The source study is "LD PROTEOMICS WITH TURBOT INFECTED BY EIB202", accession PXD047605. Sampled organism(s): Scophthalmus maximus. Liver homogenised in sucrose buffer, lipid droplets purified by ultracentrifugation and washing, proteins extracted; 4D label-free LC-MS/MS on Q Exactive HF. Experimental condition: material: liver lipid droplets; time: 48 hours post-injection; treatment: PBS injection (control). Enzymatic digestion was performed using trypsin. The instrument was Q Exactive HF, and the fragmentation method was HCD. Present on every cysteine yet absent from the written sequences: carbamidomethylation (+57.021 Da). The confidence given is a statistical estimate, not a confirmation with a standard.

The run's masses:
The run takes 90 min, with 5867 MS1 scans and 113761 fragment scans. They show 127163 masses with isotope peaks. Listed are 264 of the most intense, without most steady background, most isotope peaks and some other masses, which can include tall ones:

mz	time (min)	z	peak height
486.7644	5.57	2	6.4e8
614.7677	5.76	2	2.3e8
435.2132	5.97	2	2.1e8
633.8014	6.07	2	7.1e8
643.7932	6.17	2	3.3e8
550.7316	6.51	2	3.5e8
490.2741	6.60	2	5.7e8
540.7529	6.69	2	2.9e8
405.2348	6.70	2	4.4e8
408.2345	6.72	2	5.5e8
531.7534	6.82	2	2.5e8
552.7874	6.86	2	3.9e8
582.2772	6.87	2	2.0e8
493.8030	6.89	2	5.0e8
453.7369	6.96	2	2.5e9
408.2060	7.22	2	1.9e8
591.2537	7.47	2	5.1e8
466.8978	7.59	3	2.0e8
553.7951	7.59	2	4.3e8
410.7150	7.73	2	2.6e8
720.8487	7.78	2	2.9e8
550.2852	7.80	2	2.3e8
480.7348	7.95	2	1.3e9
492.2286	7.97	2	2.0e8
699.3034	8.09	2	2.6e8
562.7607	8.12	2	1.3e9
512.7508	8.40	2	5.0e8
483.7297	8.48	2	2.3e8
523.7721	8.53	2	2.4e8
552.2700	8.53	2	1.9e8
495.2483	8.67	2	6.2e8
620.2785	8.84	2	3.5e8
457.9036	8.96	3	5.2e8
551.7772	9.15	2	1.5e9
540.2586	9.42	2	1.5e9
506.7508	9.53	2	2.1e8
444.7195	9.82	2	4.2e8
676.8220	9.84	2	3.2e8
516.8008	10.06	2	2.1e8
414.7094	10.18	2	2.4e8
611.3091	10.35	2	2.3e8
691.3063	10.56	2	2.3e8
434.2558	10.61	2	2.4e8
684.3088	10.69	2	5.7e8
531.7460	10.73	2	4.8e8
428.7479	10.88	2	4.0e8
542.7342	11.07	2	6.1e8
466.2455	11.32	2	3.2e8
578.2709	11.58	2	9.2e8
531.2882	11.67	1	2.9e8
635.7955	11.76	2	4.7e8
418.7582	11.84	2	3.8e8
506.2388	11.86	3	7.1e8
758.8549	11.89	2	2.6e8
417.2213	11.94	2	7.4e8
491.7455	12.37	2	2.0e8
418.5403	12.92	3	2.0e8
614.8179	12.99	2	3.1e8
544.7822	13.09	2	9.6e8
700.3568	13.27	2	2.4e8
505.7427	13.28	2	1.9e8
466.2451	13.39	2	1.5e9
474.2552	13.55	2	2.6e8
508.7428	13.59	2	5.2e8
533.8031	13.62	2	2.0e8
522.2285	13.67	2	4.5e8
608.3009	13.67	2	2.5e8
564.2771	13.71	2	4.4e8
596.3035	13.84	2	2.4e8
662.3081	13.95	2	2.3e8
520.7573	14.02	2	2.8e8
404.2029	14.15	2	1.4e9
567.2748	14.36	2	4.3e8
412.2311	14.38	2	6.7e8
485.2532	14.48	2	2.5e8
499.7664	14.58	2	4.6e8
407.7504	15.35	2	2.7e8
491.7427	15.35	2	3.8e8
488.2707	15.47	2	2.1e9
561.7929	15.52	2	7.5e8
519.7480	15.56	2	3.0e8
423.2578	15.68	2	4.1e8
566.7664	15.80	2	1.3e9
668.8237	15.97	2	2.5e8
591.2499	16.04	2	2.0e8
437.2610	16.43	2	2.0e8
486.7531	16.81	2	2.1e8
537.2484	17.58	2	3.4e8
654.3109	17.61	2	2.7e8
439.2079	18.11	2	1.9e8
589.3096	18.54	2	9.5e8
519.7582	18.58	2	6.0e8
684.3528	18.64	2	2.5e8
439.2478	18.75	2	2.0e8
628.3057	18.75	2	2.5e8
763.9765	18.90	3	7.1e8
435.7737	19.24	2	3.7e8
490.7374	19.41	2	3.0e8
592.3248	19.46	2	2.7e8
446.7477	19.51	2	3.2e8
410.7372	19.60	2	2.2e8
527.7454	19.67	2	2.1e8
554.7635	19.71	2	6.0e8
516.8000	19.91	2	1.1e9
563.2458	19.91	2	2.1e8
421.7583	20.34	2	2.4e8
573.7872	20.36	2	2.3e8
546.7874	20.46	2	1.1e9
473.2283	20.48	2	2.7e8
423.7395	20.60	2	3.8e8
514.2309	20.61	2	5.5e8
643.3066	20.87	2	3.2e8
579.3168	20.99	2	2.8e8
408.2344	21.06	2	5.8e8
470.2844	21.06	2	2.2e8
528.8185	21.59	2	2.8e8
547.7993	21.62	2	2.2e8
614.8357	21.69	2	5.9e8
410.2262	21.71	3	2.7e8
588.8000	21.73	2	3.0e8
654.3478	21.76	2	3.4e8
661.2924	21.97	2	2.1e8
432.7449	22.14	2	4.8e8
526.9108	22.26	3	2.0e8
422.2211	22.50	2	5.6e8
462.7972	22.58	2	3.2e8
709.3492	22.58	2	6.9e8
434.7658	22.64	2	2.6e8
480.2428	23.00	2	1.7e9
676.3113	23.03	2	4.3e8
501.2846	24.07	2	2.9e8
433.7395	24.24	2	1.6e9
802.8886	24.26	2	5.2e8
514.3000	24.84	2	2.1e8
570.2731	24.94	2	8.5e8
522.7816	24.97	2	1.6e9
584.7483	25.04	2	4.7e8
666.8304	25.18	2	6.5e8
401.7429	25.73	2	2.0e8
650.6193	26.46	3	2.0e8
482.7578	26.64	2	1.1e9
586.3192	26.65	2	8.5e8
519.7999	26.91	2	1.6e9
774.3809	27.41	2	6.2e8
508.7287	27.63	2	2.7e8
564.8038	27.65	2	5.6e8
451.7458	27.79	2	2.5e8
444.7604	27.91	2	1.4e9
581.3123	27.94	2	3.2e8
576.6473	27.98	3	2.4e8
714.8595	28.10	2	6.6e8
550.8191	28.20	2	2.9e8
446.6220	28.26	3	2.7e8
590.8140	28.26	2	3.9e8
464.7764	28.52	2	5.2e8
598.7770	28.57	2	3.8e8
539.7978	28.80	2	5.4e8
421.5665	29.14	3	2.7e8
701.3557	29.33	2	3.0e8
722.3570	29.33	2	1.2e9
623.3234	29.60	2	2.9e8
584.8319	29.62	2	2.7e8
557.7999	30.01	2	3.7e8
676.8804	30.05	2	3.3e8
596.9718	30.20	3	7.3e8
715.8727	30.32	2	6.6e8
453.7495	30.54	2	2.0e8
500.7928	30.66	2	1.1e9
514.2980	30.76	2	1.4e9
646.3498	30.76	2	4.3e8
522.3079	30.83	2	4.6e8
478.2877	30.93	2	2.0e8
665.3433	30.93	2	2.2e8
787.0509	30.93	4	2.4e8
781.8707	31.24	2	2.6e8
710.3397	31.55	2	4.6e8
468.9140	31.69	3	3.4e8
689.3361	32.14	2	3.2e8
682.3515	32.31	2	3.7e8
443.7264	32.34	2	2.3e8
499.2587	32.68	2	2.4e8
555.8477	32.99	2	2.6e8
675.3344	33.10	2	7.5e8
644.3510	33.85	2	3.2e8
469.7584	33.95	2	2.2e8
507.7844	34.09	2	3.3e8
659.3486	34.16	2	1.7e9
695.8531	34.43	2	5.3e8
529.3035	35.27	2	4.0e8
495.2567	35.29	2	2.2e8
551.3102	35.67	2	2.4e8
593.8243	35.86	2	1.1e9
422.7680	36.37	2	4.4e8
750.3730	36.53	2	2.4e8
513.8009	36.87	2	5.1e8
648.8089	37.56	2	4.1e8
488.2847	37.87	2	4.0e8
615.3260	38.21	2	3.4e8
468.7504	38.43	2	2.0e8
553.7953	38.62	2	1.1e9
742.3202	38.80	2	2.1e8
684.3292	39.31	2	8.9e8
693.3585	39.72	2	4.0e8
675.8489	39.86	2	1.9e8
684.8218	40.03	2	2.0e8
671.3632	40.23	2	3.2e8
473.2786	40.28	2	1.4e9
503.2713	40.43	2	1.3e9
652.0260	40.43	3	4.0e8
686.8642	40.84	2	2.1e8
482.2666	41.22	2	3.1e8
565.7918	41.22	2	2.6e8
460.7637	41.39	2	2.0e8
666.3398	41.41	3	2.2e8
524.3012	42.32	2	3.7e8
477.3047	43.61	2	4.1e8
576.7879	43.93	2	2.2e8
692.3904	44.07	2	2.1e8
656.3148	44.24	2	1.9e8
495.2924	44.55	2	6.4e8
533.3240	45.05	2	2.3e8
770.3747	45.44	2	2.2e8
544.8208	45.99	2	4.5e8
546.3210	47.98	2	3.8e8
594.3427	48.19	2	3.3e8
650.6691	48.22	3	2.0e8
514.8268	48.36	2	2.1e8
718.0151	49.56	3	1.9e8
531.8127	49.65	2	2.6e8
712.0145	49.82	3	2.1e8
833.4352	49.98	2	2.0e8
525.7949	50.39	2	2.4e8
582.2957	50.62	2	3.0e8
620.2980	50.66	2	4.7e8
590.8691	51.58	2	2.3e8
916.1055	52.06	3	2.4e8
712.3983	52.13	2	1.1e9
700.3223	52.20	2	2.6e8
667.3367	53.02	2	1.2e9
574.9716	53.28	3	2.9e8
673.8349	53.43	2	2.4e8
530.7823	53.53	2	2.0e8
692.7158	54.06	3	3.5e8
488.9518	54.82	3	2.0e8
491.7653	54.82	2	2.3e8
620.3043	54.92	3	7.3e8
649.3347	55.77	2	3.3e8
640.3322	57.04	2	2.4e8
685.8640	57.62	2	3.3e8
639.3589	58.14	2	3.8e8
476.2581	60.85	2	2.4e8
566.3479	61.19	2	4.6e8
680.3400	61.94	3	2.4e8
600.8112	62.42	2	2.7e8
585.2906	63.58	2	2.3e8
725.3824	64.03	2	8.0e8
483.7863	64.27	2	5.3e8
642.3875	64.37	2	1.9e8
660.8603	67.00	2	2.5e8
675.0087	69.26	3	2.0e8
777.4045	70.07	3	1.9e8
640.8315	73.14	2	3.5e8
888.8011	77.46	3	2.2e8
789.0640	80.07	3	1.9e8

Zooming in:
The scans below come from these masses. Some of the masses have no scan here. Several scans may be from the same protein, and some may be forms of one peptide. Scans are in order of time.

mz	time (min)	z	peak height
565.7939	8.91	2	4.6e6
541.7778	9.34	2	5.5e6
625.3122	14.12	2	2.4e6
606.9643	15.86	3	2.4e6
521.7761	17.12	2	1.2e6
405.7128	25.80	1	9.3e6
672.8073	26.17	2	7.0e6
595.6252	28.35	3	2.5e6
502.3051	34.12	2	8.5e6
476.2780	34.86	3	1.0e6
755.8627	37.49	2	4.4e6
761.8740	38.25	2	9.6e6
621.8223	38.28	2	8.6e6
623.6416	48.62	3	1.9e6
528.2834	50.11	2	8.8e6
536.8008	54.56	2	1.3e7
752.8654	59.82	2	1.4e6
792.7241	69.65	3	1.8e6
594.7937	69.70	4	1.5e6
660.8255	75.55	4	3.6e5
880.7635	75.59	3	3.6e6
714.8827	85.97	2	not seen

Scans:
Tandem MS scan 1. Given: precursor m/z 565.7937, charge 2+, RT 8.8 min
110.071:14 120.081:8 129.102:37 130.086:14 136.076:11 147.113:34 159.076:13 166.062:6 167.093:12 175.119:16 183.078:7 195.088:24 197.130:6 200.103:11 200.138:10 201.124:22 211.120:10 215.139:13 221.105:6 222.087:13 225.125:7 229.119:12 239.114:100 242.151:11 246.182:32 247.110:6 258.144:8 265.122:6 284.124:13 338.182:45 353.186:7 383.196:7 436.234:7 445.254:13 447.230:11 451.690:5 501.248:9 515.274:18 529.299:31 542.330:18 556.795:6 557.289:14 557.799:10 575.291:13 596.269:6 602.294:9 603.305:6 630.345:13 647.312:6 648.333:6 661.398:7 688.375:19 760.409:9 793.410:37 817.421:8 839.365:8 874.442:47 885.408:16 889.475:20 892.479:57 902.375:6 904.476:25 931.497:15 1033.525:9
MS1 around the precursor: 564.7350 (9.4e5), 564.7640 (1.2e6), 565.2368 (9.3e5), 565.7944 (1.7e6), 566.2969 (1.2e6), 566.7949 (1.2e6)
Shortlist:
#1 THVYTPADVK (prob. 99%)
Matched peaks: 110.071 [H immonium] | 129.102 [y1-H2O] | 130.086 [y1-NH3] | 136.076 [Y immonium] | 147.113 [y1] | 211.120 [a2] | 221.105 [b2-H2O] | 239.114 [b2] | 246.182 [y2] | 284.124 [int. PAD] | 338.182 [b3] | 383.196 [int. PADV] | 501.248 [b4] | 515.274 [y9(2+)] | 529.299 [y5] | 556.795 [precursor-H2O(2+)] | 602.294 [b5] | 630.345 [y6] | 793.410 [y7] | 885.408 [b8] | 892.479 [y8]

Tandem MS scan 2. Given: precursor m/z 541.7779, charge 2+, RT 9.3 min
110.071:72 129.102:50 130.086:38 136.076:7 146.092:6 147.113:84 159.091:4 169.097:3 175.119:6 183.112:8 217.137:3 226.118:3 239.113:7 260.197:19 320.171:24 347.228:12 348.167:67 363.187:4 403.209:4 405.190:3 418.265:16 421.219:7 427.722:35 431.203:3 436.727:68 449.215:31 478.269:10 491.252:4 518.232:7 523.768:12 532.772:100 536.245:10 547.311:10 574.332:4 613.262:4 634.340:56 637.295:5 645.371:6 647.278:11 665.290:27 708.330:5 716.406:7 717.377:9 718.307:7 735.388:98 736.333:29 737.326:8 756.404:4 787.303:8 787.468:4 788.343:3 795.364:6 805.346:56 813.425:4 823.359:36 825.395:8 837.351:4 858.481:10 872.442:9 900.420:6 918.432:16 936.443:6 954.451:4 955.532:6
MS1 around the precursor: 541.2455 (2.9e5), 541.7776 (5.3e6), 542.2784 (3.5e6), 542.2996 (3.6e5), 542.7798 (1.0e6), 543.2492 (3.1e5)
Shortlist:
#1 (pyro)-QVHTSEASLK (prob. 99%)
Matched peaks: 110.071 [H immonium] | 129.102 [y1-H2O] | 130.086 [y1-NH3] | 147.113 [y1] | 183.112 [a2] | 239.113 [int. HT] | 260.197 [y2] | 320.171 [a3] | 347.228 [y3] | 348.167 [b3] | 418.265 [y4] | 421.219 [a4] | 427.722 [y8-H2O(2+)] | 431.203 [b4-H2O] | 436.727 [y8(2+)] | 449.215 [b4] | 518.232 [b5-H2O] | 532.772 [precursor-H2O(2+)] | 536.245 [b5] | 547.311 [y5] | 634.340 [y6] | 637.295 [a6] | 647.278 [b6-H2O] | 665.290 [b6] | 708.330 [a7] | 717.377 [y7-H2O] | 735.388 [y7] | 736.333 [b7] | 795.364 [a8] | 805.346 [b8-H2O] | 823.359 [b8] | 872.442 [y8] | 918.432 [b9-H2O] | 936.443 [b9]

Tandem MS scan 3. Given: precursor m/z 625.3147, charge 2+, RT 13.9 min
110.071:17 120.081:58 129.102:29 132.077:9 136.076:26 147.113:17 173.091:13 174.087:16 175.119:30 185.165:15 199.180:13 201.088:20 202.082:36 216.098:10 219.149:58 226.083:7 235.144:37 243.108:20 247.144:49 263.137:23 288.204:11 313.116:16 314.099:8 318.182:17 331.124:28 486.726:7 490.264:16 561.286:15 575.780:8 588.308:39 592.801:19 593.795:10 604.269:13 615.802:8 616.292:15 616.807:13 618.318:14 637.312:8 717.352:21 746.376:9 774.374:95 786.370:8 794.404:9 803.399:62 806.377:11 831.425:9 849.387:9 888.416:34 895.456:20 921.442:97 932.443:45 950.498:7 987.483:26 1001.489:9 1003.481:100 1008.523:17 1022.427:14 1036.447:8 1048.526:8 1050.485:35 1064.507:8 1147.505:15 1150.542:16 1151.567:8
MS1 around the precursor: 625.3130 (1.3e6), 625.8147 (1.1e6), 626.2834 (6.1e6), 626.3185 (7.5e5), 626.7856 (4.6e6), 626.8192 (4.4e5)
Shortlist:
#1 VFAEGQQSLDR (prob. 99%)
Matched peaks: 120.081 [F immonium] | 175.119 [y1] | 219.149 [a2] | 247.144 [b2] | 318.182 [b3] | 490.264 [y4] | 575.780 [y10(2+)] | 618.318 [y5] | 746.376 [y6] | 786.370 [y7-NH3] | 803.399 [y7] | 932.443 [y8] | 1003.481 [y9] | 1150.542 [y10]
Likely also present: NSEFGEGNELR (2+), giving 202.082 [b2] | 288.204 [y2] | 331.124 [b3] | 588.308 [y5] | 717.352 [y6] | 774.374 [y7] | 921.442 [y8] | 1050.485 [y9]

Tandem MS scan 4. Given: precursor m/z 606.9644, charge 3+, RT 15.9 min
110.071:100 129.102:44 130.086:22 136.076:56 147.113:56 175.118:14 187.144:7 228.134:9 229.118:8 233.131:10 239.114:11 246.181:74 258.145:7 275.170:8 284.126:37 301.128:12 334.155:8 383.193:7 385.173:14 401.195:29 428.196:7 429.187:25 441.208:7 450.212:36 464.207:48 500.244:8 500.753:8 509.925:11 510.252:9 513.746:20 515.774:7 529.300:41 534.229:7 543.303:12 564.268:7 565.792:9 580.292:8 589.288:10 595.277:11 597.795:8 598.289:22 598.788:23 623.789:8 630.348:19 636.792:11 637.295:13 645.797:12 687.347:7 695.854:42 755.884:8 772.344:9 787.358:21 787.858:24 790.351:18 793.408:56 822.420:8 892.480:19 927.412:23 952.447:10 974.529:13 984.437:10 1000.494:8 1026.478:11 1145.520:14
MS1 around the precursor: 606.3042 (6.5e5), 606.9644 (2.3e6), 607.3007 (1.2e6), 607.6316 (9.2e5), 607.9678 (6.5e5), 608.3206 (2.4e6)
Against scan 1, the neutral mass is about 688.30 Da heavier. Recurring here: that scan's y1, y2, y5, y6, y7 and y8. Moved by the same mass: scan 1's b2 to 927.412 (b8 here), b3 to 1026.478 (b9 here).
Shortlist:
#1 GAYHPYTHVYTPADVK (prob. 99%)
Matched peaks: 110.071 [H immonium] | 129.102 [y1-H2O] | 130.086 [y1-NH3] | 136.076 [Y immonium] | 147.113 [y1] | 239.114 [int. TH] | 246.181 [y2] | 284.126 [int. PAD] | 301.128 [int. YH] | 383.193 [int. PADV] | 385.173 [int. TPAD] | 401.195 [a4] | 429.187 [b4] | 464.207 [b8(2+)] | 509.925 [y13(3+)] | 513.746 [b9(2+)] | 529.300 [y5] | 565.792 [y10(2+)] | 595.277 [b10(2+)] | 630.348 [y6] | 636.792 [b11-H2O(2+)] | 637.295 [b11-H2O(2+) isotope] | 645.797 [b11(2+)] | 687.347 [y12-NH3(2+)] | 695.854 [y12(2+)] | 772.344 [b7-H2O] | 787.358 [b14(2+)] | 787.858 [b14(2+) isotope] | 790.351 [b7] | 793.408 [y7] | 892.480 [y8] | 927.412 [b8] | 1026.478 [b9]

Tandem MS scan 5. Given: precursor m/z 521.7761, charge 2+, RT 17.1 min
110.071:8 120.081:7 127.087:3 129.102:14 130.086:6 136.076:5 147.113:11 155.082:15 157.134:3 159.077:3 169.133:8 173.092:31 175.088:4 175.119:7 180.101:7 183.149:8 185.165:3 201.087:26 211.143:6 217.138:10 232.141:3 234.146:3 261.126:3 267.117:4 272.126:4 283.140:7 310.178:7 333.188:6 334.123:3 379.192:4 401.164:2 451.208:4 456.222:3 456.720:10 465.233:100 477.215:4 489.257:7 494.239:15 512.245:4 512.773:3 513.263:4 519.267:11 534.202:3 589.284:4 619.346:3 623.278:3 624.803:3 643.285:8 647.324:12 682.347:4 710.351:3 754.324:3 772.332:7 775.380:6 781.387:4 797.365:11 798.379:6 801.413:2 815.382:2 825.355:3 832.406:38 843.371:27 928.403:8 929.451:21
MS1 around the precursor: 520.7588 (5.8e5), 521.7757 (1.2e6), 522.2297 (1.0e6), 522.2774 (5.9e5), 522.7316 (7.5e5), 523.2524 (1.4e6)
Shortlist:
#1 LPGQQWTGR (prob. 99%)
Matched peaks: 127.087 [int. PG-CO] | 155.082 [int. PG] | 159.077 [int. TG] | 175.119 [y1] | 183.149 [a2] | 211.143 [b2] | 232.141 [y2] | 283.140 [int. PGQ] | 333.188 [y3] | 379.192 [b4-NH3] | 456.222 [y8-H2O(2+)] | 456.720 [y8-NH3(2+)] | 465.233 [y8(2+)] | 512.773 [precursor-H2O(2+)] | 513.263 [precursor-NH3(2+)] | 519.267 [y4] | 647.324 [y5] | 710.351 [b6] | 775.380 [y6] | 815.382 [y7-NH3] | 832.406 [y7] | 929.451 [y8]
Likely also present: AEAEM(ox)WYK (2+), giving 147.113 [y1] | 201.087 [b2] | 272.126 [b3] | 310.178 [y2] | 401.164 [b4] | 772.332 [y5] | 843.371 [y6]

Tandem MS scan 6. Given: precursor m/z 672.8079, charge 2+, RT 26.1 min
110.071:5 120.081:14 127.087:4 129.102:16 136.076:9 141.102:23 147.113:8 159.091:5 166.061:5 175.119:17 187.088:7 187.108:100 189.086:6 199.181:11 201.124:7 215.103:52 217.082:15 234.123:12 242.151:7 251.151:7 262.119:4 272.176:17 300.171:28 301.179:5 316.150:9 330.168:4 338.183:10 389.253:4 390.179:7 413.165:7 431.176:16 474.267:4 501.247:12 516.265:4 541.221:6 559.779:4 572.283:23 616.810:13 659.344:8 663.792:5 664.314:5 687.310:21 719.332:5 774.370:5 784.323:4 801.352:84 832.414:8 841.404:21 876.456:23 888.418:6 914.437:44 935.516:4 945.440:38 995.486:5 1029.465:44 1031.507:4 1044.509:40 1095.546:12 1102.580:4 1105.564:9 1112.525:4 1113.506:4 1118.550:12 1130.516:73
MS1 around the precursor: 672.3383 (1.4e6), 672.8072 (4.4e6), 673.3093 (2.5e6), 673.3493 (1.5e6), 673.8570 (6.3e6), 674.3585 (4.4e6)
Shortlist:
#1 DVTDINDAYYR (prob. 99%)
Matched peaks: 136.076 [Y immonium] | 175.119 [y1] | 187.108 [a2] | 189.086 [int. TD-CO] | 201.124 [int. VT] | 215.103 [b2] | 217.082 [int. TD] | 316.150 [b3] | 330.168 [int. TDI] | 338.183 [y2] | 413.165 [b4-H2O] | 431.176 [b4] | 501.247 [y3] | 572.283 [y4] | 687.310 [y5] | 784.323 [y6-NH3] | 801.352 [y6] | 914.437 [y7] | 1029.465 [y8] | 1130.516 [y9]

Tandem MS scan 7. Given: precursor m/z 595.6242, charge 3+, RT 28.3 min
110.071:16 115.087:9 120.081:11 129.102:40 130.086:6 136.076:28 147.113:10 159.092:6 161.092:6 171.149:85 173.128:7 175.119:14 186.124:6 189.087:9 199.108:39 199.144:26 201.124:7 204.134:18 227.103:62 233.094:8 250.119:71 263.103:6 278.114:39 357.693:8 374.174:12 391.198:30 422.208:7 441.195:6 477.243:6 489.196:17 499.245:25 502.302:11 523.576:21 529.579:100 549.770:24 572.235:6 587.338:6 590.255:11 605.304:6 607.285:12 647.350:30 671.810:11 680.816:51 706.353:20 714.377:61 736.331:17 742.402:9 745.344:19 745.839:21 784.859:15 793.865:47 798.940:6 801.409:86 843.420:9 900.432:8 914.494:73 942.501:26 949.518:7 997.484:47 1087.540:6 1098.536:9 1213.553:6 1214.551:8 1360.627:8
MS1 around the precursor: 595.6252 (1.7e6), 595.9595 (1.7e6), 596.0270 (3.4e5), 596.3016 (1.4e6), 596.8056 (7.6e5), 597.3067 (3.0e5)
Shortlist:
#1 VVPEFDTPGHTQSWGK (prob. 99%)
Matched peaks: 110.071 [H immonium] | 120.081 [F immonium] | 129.102 [y1-H2O] | 130.086 [y1-NH3] | 147.113 [y1] | 159.092 [W immonium] | 171.149 [a2] | 186.124 [y2-H2O] | 199.144 [b2] | 204.134 [y2] | 374.174 [int. PEF] | 422.208 [y7(2+)] | 477.243 [y4] | 489.196 [int. PEFD] | 499.245 [y9(2+)] | 529.579 [y14(3+)] | 549.770 [y10(2+)] | 605.304 [y5] | 607.285 [y11(2+)] | 671.810 [y12-H2O(2+)] | 680.816 [y12(2+)] | 706.353 [y6] | 736.331 [y13-H2O(2+)] | 745.344 [y13(2+)] | 745.839 [y13(2+) isotope] | 784.859 [y14-H2O(2+)] | 793.865 [y14(2+)] | 843.420 [y7] | 900.432 [y8] | 997.484 [y9] | 1098.536 [y10] | 1213.553 [y11] | 1214.551 [y11 isotope] | 1360.627 [y12]
Likely also present: NYLSPDVEVR (2+), giving 175.119 [y1] | 278.114 [b2] | 391.198 [b3] | 502.302 [y4] | 714.377 [y6] | 801.409 [y7] | 914.494 [y8]

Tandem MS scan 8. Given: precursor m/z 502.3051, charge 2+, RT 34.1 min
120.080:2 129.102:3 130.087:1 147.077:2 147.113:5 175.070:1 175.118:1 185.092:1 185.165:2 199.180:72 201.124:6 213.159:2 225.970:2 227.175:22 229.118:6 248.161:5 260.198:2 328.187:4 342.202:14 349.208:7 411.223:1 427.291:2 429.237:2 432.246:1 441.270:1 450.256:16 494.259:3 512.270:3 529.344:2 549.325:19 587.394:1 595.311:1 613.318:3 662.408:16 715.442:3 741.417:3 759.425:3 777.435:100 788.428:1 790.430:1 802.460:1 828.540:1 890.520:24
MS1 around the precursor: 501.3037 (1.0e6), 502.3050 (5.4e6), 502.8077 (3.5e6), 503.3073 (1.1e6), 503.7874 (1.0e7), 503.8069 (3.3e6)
Shortlist:
#1 LLDIVTTTK (prob. 99%)
Matched peaks: 129.102 [y1-H2O] | 130.087 [y1-NH3] | 147.113 [y1] | 185.165 [int. IV-CO] | 199.180 [a2] | 201.124 [int. VT] | 213.159 [int. IV] | 227.175 [b2] | 229.118 [int. LD] | 248.161 [y2] | 328.187 [int. DIV] | 342.202 [b3] | 349.208 [y3] | 429.237 [int. DIVT] | 432.246 [y4-H2O] | 441.270 [int. LDIV] | 450.256 [y4] | 549.325 [y5] | 662.408 [y6] | 759.425 [y7-H2O] | 777.435 [y7] | 890.520 [y8]

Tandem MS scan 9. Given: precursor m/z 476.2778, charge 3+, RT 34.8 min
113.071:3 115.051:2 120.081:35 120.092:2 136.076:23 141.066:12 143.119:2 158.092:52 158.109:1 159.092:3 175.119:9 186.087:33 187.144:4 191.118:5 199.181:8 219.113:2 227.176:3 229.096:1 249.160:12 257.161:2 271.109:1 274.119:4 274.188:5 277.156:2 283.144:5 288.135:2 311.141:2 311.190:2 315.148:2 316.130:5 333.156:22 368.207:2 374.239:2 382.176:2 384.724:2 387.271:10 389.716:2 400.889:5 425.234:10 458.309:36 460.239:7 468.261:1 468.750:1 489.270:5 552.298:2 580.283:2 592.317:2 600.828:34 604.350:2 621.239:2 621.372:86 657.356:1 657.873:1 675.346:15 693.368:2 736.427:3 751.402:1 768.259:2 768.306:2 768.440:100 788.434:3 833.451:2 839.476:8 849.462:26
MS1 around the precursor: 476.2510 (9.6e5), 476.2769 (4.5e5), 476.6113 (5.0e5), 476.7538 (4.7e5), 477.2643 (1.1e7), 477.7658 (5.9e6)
Shortlist:
#1 ILPNRPDIFVSR (prob. 40%)
Matched peaks: 120.081 [F immonium] | 158.092 [y1-NH3] | 175.119 [y1] | 199.181 [a2] | 227.176 [b2] | 311.190 [y5(2+)] | 368.207 [int. PNR] | 400.889 [y10(3+)] | 552.298 [y9(2+)] | 580.283 [int. PNRPD] | 592.317 [y10-NH3(2+)] | 600.828 [y10(2+)] | 604.350 [y5-NH3] | 621.372 [y5] | 693.368 [int. PNRPDI] | 788.434 [b7-H2O] | 833.451 [y7]
Likely also present: NAFYAIVR (2+), giving 186.087 [b2] | 274.188 [y2] | 333.156 [b3] | 387.271 [y3] | 458.309 [y4] | 768.440 [y6] | 839.476 [y7]

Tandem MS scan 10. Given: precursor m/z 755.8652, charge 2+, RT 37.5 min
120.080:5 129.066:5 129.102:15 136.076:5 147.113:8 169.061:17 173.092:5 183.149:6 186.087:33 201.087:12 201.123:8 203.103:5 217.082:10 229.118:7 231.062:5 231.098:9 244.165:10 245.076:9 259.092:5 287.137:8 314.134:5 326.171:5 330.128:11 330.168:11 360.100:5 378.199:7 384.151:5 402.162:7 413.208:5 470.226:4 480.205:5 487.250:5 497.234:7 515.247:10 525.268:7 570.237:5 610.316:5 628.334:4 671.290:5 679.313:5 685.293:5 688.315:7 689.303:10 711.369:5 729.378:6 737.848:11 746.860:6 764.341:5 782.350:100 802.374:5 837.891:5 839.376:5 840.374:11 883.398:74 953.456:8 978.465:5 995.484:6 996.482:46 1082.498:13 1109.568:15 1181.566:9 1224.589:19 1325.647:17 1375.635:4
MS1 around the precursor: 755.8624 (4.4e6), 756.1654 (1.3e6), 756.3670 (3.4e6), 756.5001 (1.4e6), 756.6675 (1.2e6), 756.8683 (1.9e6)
Shortlist:
#1 GQTDLLTPCFSGSK (prob. 99%)
Matched peaks: 120.080 [F immonium] | 129.102 [y1-H2O] | 147.113 [y1] | 169.061 [b2-NH3] | 186.087 [b2] | 201.123 [int. DL-CO] | 217.082 [int. TD] | 229.118 [int. DL] | 287.137 [b3] | 330.168 [int. TDL] | 378.199 [y4] | 384.151 [b4-H2O] | 402.162 [b4] | 487.250 [a5] | 497.234 [b5-H2O] | 515.247 [b5] | 525.268 [y5] | 610.316 [b6-H2O] | 628.334 [b6] | 685.293 [y6] | 711.369 [b7-H2O] | 729.378 [b7] | 746.860 [precursor-H2O(2+)] | 764.341 [y7-H2O] | 782.350 [y7] | 883.398 [y8] | 978.465 [y9-H2O] | 996.482 [y9] | 1109.568 [y10] | 1224.589 [y11] | 1325.647 [y12]

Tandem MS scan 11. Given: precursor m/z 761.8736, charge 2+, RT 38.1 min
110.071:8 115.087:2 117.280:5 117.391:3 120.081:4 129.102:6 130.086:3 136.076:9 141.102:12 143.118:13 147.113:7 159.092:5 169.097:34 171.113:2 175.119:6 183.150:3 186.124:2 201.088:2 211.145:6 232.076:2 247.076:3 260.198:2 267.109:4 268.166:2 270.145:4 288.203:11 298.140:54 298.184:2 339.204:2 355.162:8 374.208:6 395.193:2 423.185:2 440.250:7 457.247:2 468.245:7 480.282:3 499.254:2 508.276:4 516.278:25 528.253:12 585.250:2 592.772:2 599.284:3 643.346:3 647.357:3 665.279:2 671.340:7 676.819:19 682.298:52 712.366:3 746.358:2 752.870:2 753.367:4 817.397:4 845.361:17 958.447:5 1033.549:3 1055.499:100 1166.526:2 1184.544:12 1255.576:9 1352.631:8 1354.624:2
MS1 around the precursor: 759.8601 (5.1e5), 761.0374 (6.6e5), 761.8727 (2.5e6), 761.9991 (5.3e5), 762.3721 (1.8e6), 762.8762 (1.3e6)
Shortlist:
#1 GIPAEPLYPSYCR (prob. 99%)
Matched peaks: 136.076 [Y immonium] | 141.102 [int. PA-CO] | 143.118 [a2] | 169.097 [int. PA] | 171.113 [b2] | 175.119 [y1] | 183.150 [int. IP-CO] | 201.088 [int. AE] | 211.145 [int. IP] | 268.166 [b3] | 298.140 [int. PAE] | 339.204 [b4] | 374.208 [int. PLY] | 395.193 [int. PAEP] | 423.185 [y6(2+)] | 440.250 [a5] | 468.245 [b5] | 508.276 [int. PAEPL] | 528.253 [y8(2+)] | 585.250 [y4] | 592.772 [y9(2+)] | 671.340 [int. PAEPLY] | 676.819 [y11(2+)] | 682.298 [y5] | 752.870 [precursor-H2O(2+)] | 845.361 [y6] | 958.447 [y7] | 1055.499 [y8] | 1166.526 [y9-H2O] | 1184.544 [y9] | 1255.576 [y10] | 1352.631 [y11]

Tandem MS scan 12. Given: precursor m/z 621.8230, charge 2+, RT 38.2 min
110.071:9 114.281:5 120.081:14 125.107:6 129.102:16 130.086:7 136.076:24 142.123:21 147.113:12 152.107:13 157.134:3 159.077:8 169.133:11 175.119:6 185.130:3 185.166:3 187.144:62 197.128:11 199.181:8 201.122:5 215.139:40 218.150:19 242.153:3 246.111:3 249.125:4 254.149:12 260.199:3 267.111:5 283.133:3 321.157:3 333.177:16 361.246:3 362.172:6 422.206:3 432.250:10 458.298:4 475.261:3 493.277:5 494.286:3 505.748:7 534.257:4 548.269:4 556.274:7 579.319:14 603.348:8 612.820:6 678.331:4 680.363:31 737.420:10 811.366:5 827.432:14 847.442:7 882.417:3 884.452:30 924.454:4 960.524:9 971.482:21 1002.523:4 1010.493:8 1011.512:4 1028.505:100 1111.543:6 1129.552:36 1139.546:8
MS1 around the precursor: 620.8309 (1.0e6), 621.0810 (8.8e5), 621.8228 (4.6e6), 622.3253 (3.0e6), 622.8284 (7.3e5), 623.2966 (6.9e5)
Shortlist:
#1 LTGSGFTFVDAK (prob. 99%)
Matched peaks: 120.081 [F immonium] | 129.102 [y1-H2O] | 130.086 [y1-NH3] | 147.113 [y1] | 159.077 [int. TG] | 187.144 [a2] | 197.128 [b2-H2O] | 201.122 [y2-NH3] | 215.139 [b2] | 218.150 [y2] | 246.111 [int. TGS] | 249.125 [int. FT] | 254.149 [b3-H2O] | 333.177 [y3] | 362.172 [int. FVD] | 432.250 [y4] | 505.748 [y10-H2O(2+)] | 556.274 [y11-H2O(2+)] | 579.319 [y5] | 612.820 [precursor-H2O(2+)] | 680.363 [y6] | 827.432 [y7] | 884.452 [y8] | 971.482 [y9] | 1010.493 [y10-H2O] | 1028.505 [y10] | 1111.543 [y11-H2O] | 1129.552 [y11]

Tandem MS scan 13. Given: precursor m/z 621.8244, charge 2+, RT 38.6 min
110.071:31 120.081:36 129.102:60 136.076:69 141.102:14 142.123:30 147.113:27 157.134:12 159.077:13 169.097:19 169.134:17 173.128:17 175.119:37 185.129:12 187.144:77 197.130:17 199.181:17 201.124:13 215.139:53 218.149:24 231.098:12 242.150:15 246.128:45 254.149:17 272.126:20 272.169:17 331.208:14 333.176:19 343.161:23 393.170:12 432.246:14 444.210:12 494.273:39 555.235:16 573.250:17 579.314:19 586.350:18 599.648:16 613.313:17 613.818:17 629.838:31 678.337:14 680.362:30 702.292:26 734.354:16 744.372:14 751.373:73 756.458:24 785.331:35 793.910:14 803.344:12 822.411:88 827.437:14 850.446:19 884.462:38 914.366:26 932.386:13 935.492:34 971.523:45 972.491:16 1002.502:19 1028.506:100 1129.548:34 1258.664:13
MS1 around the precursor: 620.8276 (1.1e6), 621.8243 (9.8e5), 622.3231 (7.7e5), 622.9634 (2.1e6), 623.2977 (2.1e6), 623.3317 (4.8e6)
Same precursor as scan 12 and at about the same time. Recurring here: that scan's y3, y4, y5, y6, y7, y8, y10 and y11.
Shortlist:
#1 LTGSGFTFVDAK (prob. 99%)
Matched peaks: 120.081 [F immonium] | 129.102 [y1-H2O] | 147.113 [y1] | 187.144 [a2] | 197.130 [b2-H2O] | 201.124 [y2-NH3] | 215.139 [b2] | 218.149 [y2] | 254.149 [b3-H2O] | 333.176 [y3] | 432.246 [y4] | 579.314 [y5] | 613.313 [precursor-NH3(2+)] | 613.818 [precursor-NH3(2+) isotope] | 680.362 [y6] | 827.437 [y7] | 884.462 [y8] | 1028.506 [y10] | 1129.548 [y11]

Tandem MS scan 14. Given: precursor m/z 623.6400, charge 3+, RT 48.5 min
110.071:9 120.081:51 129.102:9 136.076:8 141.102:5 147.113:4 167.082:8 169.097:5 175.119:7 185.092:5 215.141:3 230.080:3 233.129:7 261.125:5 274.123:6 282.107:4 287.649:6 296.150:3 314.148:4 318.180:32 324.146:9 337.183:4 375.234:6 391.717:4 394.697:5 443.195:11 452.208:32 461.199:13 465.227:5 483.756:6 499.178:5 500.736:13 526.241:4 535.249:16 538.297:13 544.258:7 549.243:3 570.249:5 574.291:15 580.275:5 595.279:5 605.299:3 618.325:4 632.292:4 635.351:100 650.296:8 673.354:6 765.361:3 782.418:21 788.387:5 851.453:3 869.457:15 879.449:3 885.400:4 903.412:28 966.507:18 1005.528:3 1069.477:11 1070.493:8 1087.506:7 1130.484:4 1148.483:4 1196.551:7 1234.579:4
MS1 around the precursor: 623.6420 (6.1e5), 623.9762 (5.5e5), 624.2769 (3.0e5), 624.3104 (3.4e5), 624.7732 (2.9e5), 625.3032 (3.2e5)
Shortlist:
#1 HWHIVDDPSFPYLSR (prob. 99%)
Matched peaks: 110.071 [H immonium] | 120.081 [F immonium] | 136.076 [Y immonium] | 167.082 [int. PS-H2O] | 175.119 [y1] | 185.092 [int. PS] | 233.129 [int. PY-CO] | 261.125 [int. PY] | 287.649 [b4(2+)] | 296.150 [a2] | 318.180 [y5(2+)] | 324.146 [b2] | 337.183 [b5(2+)] | 375.234 [y3] | 391.717 [y6(2+)] | 394.697 [b6(2+)] | 443.195 [b3-H2O] | 452.208 [b7(2+)] | 461.199 [b3] | 483.756 [y8(2+)] | 500.736 [b8(2+)] | 535.249 [b9-H2O(2+)] | 538.297 [y4] | 544.258 [b9(2+)] | 574.291 [b4] | 618.325 [y5-NH3] | 635.351 [y5] | 673.354 [b5] | 782.418 [y6] | 788.387 [b6] | 851.453 [y7-H2O] | 869.457 [y7] | 885.400 [b7-H2O] | 903.412 [b7] | 966.507 [y8] | 1069.477 [b9-H2O] | 1087.506 [b9] | 1196.551 [y10] | 1234.579 [b10]

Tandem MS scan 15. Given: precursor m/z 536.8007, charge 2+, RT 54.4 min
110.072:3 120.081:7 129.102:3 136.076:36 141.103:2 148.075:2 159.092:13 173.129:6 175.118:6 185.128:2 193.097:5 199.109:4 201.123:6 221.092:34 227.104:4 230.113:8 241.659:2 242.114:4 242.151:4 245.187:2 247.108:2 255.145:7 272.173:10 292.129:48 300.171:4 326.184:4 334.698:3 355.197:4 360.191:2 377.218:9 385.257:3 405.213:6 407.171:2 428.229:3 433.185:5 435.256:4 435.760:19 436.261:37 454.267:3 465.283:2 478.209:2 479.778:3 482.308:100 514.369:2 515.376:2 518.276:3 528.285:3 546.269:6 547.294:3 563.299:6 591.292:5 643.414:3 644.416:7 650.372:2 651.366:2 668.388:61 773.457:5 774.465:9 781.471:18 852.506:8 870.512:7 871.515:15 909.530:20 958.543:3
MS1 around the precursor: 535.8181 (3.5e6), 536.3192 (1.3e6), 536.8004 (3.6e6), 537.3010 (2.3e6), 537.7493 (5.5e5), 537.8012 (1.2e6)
Shortlist:
#1 YGALWPLPR (prob. 99%)
Matched peaks: 136.076 [Y immonium] | 159.092 [W immonium] | 175.118 [y1] | 185.128 [int. AL] | 193.097 [a2] | 221.092 [b2] | 241.659 [y4(2+)] | 242.151 [int. GAL] | 255.145 [y2-NH3] | 272.173 [y2] | 292.129 [b3] | 300.171 [int. LW] | 326.184 [y5-NH3(2+)] | 334.698 [y5(2+)] | 377.218 [a4] | 385.257 [y3] | 405.213 [b4] | 428.229 [int. GALW] | 465.283 [y4-NH3] | 482.308 [y4] | 528.285 [precursor-NH3(2+)] | 563.299 [a5] | 591.292 [b5] | 651.366 [y5-NH3] | 668.388 [y5] | 781.471 [y6] | 852.506 [y7] | 909.530 [y8]

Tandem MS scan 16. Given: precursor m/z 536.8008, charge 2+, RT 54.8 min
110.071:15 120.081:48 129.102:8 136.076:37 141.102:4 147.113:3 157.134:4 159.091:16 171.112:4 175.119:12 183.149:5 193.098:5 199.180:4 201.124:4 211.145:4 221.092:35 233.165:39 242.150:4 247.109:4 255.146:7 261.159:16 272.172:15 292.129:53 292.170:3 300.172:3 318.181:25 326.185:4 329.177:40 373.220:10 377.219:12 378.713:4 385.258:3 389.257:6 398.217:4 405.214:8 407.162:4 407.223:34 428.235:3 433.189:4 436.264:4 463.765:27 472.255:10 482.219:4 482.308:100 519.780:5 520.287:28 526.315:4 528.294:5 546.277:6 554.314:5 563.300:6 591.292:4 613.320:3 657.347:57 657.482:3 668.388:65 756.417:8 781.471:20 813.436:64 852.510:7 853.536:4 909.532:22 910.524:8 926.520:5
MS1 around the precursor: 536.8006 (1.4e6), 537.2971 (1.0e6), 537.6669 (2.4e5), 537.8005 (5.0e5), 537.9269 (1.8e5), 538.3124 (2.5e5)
The same precursor as scan 15 and at about the same time. Shared peaks include scan 15's y1, y2, y3, y4, y5, y6, y7 and y8.
Shortlist:
#1 YGALWPLPR (prob. 99%)
Matched peaks: 136.076 [Y immonium] | 159.091 [W immonium] | 175.119 [y1] | 183.149 [int. PL-CO] | 193.098 [a2] | 211.145 [int. PL] | 221.092 [b2] | 242.150 [int. GAL] | 255.146 [y2-NH3] | 272.172 [y2] | 292.129 [b3] | 300.172 [int. LW] | 326.185 [y5-NH3(2+)] | 377.219 [a4] | 385.258 [y3] | 405.214 [b4] | 482.308 [y4] | 563.300 [a5] | 591.292 [b5] | 668.388 [y5] | 781.471 [y6] | 852.510 [y7] | 909.532 [y8]

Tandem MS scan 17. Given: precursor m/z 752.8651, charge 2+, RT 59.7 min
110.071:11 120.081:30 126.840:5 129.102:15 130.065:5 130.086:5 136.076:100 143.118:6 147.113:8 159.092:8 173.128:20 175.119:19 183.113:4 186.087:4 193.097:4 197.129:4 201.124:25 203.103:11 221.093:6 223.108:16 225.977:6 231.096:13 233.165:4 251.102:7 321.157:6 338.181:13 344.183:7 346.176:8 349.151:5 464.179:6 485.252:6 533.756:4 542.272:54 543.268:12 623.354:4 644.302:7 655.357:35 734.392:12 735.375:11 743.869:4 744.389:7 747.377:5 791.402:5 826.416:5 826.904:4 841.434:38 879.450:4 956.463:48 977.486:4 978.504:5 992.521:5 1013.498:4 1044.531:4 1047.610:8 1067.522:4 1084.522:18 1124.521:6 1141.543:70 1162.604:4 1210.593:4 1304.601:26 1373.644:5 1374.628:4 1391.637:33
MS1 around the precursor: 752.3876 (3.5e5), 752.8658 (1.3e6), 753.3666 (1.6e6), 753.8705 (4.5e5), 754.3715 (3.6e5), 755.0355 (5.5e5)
Shortlist:
#1 ISYGQDWLGFYR (prob. 99%)
Matched peaks: 120.081 [F immonium] | 136.076 [Y immonium] | 159.092 [W immonium] | 173.128 [a2] | 175.119 [y1] | 183.113 [b2-H2O] | 186.087 [int. GQ] | 193.097 [int. YG-CO] | 201.124 [b2] | 221.093 [int. YG] | 223.108 [int. SY-CO] | 251.102 [int. SY] | 321.157 [y2-NH3] | 338.181 [y2] | 346.176 [b3-H2O] | 349.151 [int. YGQ] | 464.179 [int. YGQD] | 485.252 [y3] | 533.756 [y8-H2O(2+)] | 542.272 [y4] | 655.357 [y5] | 841.434 [y6] | 956.463 [y7] | 1084.522 [y8] | 1124.521 [y9-NH3] | 1141.543 [y9] | 1304.601 [y10] | 1391.637 [y11]

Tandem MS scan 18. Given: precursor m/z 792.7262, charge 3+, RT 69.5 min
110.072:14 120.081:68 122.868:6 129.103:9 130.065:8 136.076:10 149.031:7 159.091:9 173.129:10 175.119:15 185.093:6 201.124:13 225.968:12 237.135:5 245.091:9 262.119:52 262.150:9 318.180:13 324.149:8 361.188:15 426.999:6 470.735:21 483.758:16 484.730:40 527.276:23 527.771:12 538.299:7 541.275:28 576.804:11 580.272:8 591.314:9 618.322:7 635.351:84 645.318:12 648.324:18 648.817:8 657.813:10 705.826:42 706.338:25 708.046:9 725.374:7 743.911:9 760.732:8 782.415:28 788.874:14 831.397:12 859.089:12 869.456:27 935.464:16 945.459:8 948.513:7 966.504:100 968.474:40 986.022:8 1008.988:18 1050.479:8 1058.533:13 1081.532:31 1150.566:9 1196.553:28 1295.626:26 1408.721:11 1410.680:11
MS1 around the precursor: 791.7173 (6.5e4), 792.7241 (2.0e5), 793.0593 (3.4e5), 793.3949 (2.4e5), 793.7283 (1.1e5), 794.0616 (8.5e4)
Relative to scan 14, this peptide measures about 507.26 Da heavier. The peaks in common include that scan's y4, y5, y5(2+), y6, y7, y8, y8(2+) and y10. Shifted by that mass, divided by the ion's charge: that scan's b2 to 831.397 (b6 here), b4 to 1081.532 (b8 here), b4(2+) to 541.275 (b8(2+) here), b6 to 1295.626 (b10 here), b6(2+) to 648.324 (b10(2+) here).
Shortlist:
#1 FNVFHWHIVDDPSFPYLSR (prob. 99%)
Matched peaks: 110.072 [H immonium] | 120.081 [F immonium] | 136.076 [Y immonium] | 159.091 [W immonium] | 173.129 [int. LS-CO] | 175.119 [y1] | 185.093 [int. PS] | 201.124 [int. LS] | 245.091 [b2-NH3] | 262.119 [b2] | 262.150 [y2] | 318.180 [y5(2+)] | 324.149 [int. HW] | 361.188 [b3] | 483.758 [y8(2+)] | 484.730 [b7(2+)] | 538.299 [y4] | 541.275 [b8(2+)] | 618.322 [y5-NH3] | 635.351 [y5] | 645.318 [b5] | 648.324 [b10(2+)] | 705.826 [b11(2+)] | 782.415 [y6] | 788.874 [b13-H2O(2+)] | 831.397 [b6] | 869.456 [y7] | 966.504 [y8] | 1081.532 [b8] | 1196.553 [y10] | 1295.626 [b10] | 1408.721 [y12] | 1410.680 [b11]

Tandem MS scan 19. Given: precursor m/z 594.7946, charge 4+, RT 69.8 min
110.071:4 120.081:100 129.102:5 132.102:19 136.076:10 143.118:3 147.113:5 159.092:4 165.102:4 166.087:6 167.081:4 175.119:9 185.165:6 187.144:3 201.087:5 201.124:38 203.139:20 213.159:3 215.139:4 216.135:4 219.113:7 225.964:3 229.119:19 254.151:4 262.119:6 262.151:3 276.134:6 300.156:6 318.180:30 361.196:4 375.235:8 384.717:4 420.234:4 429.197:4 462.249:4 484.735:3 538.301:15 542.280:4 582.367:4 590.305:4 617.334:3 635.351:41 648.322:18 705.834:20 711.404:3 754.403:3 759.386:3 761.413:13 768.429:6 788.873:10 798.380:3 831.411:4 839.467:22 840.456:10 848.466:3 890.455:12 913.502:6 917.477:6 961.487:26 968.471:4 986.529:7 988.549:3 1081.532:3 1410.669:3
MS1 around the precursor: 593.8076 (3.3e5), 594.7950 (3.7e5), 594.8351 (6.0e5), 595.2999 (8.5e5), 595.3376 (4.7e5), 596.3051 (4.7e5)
Same neutral mass as scan 18, in a different charge state and at about the same time. The peaks in common include scan 18's b10(2+), b11, b11(2+), y1, y2, y4, y5 and y5(2+).
Shortlist:
#1 FNVFHWHIVDDPSFPYLSR (prob. 99%)
Matched peaks: 110.071 [H immonium] | 120.081 [F immonium] | 136.076 [Y immonium] | 159.092 [W immonium] | 175.119 [y1] | 185.165 [int. IV-CO] | 201.124 [int. LS] | 213.159 [int. IV] | 262.119 [b2] | 262.151 [y2] | 318.180 [y5(2+)] | 375.235 [y3] | 484.735 [b7(2+)] | 538.301 [y4] | 617.334 [y5-H2O] | 635.351 [y5] | 648.322 [b10(2+)] | 705.834 [b11(2+)] | 788.873 [b13-H2O(2+)] | 1081.532 [b8] | 1410.669 [b11]
Likely also present: DIAELWTWR (2+), giving 229.119 [b2] | 300.156 [b3] | 429.197 [b4] | 462.249 [y3] | 542.280 [b5] | 761.413 [y5] | 890.455 [y6] | 961.487 [y7]

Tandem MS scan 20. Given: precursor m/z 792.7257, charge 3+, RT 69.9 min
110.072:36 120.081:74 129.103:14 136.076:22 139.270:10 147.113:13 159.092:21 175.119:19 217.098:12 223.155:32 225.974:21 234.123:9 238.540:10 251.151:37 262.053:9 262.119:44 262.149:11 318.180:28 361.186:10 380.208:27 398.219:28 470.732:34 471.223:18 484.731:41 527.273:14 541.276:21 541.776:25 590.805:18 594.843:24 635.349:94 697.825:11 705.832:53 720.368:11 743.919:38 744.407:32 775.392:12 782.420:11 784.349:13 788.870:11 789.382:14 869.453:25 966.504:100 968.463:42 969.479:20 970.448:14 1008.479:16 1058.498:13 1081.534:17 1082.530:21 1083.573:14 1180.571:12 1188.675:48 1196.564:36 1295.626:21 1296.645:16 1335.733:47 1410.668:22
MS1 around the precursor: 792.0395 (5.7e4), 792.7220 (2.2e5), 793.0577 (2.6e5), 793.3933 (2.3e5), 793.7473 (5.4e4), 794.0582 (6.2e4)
Same precursor as scan 18 and at about the same time. Recurring here: scan 18's y1, y2, y5, y5(2+), y6, y7, y8 and y10.
Shortlist:
#1 FNVFHWHIVDDPSFPYLSR (prob. 99%)
Matched peaks: 110.072 [H immonium] | 120.081 [F immonium] | 136.076 [Y immonium] | 159.092 [W immonium] | 175.119 [y1] | 223.155 [int. HI-CO] | 234.123 [a2] | 251.151 [int. HI] | 262.119 [b2] | 262.149 [y2] | 318.180 [y5(2+)] | 361.186 [b3] | 484.731 [b7(2+)] | 541.276 [b8(2+)] | 541.776 [b8(2+) isotope] | 590.805 [b9(2+)] | 635.349 [y5] | 705.832 [b11(2+)] | 782.420 [y6] | 788.870 [b13-H2O(2+)] | 869.453 [y7] | 966.504 [y8] | 968.463 [b7] | 1008.479 [y16(2+)] | 1081.534 [b8] | 1082.530 [b8 isotope] | 1196.564 [y10] | 1295.626 [b10] | 1410.668 [b11]

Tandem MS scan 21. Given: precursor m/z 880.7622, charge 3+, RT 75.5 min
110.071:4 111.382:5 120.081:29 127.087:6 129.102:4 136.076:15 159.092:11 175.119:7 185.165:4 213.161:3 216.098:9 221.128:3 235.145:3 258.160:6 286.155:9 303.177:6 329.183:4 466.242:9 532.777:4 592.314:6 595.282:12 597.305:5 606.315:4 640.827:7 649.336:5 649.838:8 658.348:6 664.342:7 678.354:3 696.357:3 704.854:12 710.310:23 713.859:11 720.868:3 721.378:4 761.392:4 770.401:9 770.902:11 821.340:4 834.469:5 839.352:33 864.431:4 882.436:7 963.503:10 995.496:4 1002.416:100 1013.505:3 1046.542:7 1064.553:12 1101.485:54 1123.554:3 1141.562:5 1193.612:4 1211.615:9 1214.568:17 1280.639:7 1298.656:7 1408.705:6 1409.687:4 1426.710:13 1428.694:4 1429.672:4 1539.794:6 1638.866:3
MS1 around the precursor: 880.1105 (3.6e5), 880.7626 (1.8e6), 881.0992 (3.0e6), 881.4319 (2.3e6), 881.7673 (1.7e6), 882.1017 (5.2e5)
Shortlist:
#1 VWGALHGLETFSQLVYEDEYGAR (prob. 99%)
Matched peaks: 110.071 [H immonium] | 120.081 [F immonium] | 136.076 [Y immonium] | 159.092 [W immonium] | 175.119 [y1] | 185.165 [int. LV-CO] | 213.161 [int. LV] | 216.098 [int. SQ] | 258.160 [a2] | 286.155 [b2] | 303.177 [y3] | 329.183 [int. SQL] | 466.242 [y4] | 532.777 [b10(2+)] | 595.282 [y5] | 597.305 [b11-H2O(2+)] | 606.315 [b11(2+)] | 640.827 [b12-H2O(2+)] | 704.854 [b13-H2O(2+)] | 710.310 [y6] | 713.859 [b13(2+)] | 721.378 [b7] | 761.392 [b14-H2O(2+)] | 770.401 [b14(2+)] | 770.902 [b14(2+) isotope] | 821.340 [y7-H2O] | 834.469 [b8] | 839.352 [y7] | 963.503 [b9] | 1002.416 [y8] | 1046.542 [b10-H2O] | 1064.553 [b10] | 1101.485 [y9] | 1193.612 [b11-H2O] | 1211.615 [b11] | 1214.568 [y10] | 1280.639 [b12-H2O] | 1298.656 [b12] | 1408.705 [b13-H2O] | 1409.687 [b13-NH3] | 1426.710 [b13] | 1429.672 [y12] | 1539.794 [b14] | 1638.866 [b15]

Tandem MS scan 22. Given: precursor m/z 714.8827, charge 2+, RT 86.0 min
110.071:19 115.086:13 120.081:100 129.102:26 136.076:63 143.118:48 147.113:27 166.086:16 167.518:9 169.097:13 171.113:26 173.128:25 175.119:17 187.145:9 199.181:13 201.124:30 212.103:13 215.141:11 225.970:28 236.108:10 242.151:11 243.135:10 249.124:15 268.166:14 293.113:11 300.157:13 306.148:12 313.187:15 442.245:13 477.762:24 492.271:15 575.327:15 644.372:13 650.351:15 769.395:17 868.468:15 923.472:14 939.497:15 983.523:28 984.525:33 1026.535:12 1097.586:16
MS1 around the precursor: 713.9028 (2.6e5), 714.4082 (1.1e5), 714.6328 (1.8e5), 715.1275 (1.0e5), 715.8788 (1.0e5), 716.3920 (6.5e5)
Shortlist: unknown

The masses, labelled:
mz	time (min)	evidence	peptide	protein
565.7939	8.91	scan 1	THVYTPADVK	Beta-hexosaminidase (A0A2U9B9S1)
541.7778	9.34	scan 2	(pyro)-QVHTSEASLK	Beta-hexosaminidase (A0A2U9B9S1)
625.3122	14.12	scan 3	VFAEGQQSLDR	ncam1a
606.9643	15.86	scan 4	GAYHPYTHVYTPADVK	Beta-hexosaminidase (A0A2U9B9S1)
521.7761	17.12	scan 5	LPGQQWTGR	ncam1a
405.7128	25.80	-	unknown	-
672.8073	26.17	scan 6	DVTDINDAYYR	Beta-hexosaminidase (A0A2U9B9S1)
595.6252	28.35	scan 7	VVPEFDTPGHTQSWGK	Beta-hexosaminidase (A0A2U9B9S1)
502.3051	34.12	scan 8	LLDIVTTTK	Beta-hexosaminidase (A0A2U9B9S1)
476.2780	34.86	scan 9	ILPNRPDIFVSR (only a guess)	ncam1a, if the peptide is right
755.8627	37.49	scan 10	GQTDLLTPCFSGSK	Beta-hexosaminidase (A0A2U9B9S1)
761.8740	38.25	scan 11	GIPAEPLYPSYCR	Beta-hexosaminidase (A0A2U9B9S1)
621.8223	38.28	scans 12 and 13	LTGSGFTFVDAK	Beta-hexosaminidase (A0A2U9B9S1)
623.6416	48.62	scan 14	HWHIVDDPSFPYLSR	Beta-hexosaminidase (A0A2U9B9S1)
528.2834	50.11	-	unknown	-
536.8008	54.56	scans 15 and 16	YGALWPLPR	Beta-hexosaminidase (A0A2U9B9S1)
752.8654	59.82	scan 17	ISYGQDWLGFYR	Beta-hexosaminidase (A0A2U9B9S1)
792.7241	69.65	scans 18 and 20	FNVFHWHIVDDPSFPYLSR	Beta-hexosaminidase (A0A2U9B9S1)
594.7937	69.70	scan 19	FNVFHWHIVDDPSFPYLSR	Beta-hexosaminidase (A0A2U9B9S1)
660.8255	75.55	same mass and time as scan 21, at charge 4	VWGALHGLETFSQLVYEDEYGAR	Beta-hexosaminidase (A0A2U9B9S1)
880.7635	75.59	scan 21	VWGALHGLETFSQLVYEDEYGAR	Beta-hexosaminidase (A0A2U9B9S1)
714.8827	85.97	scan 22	unknown	-

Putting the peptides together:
- Scans 1, 2, 4, 6, 7, 8, 10, 11, 12, 13, 14, 15, 16, 17, 18, 19, 20 and 21: 14 peptides of Beta-hexosaminidase (SMAX5B_016979, A0A2U9B9S1). These scans cover residues 38-68, 156-178, 222-240, 249-264, 277-306, 383-391, 448-459, 512-522 and 534-546 of its 552 residues.
- Scans 3 and 5: 2 peptides of Neural cell adhesion molecule 1a (ncam1a, A0A8D3CXH7). These scans cover residues 341-351 and 533-541 of its 861 residues. Scan 9 may belong here too.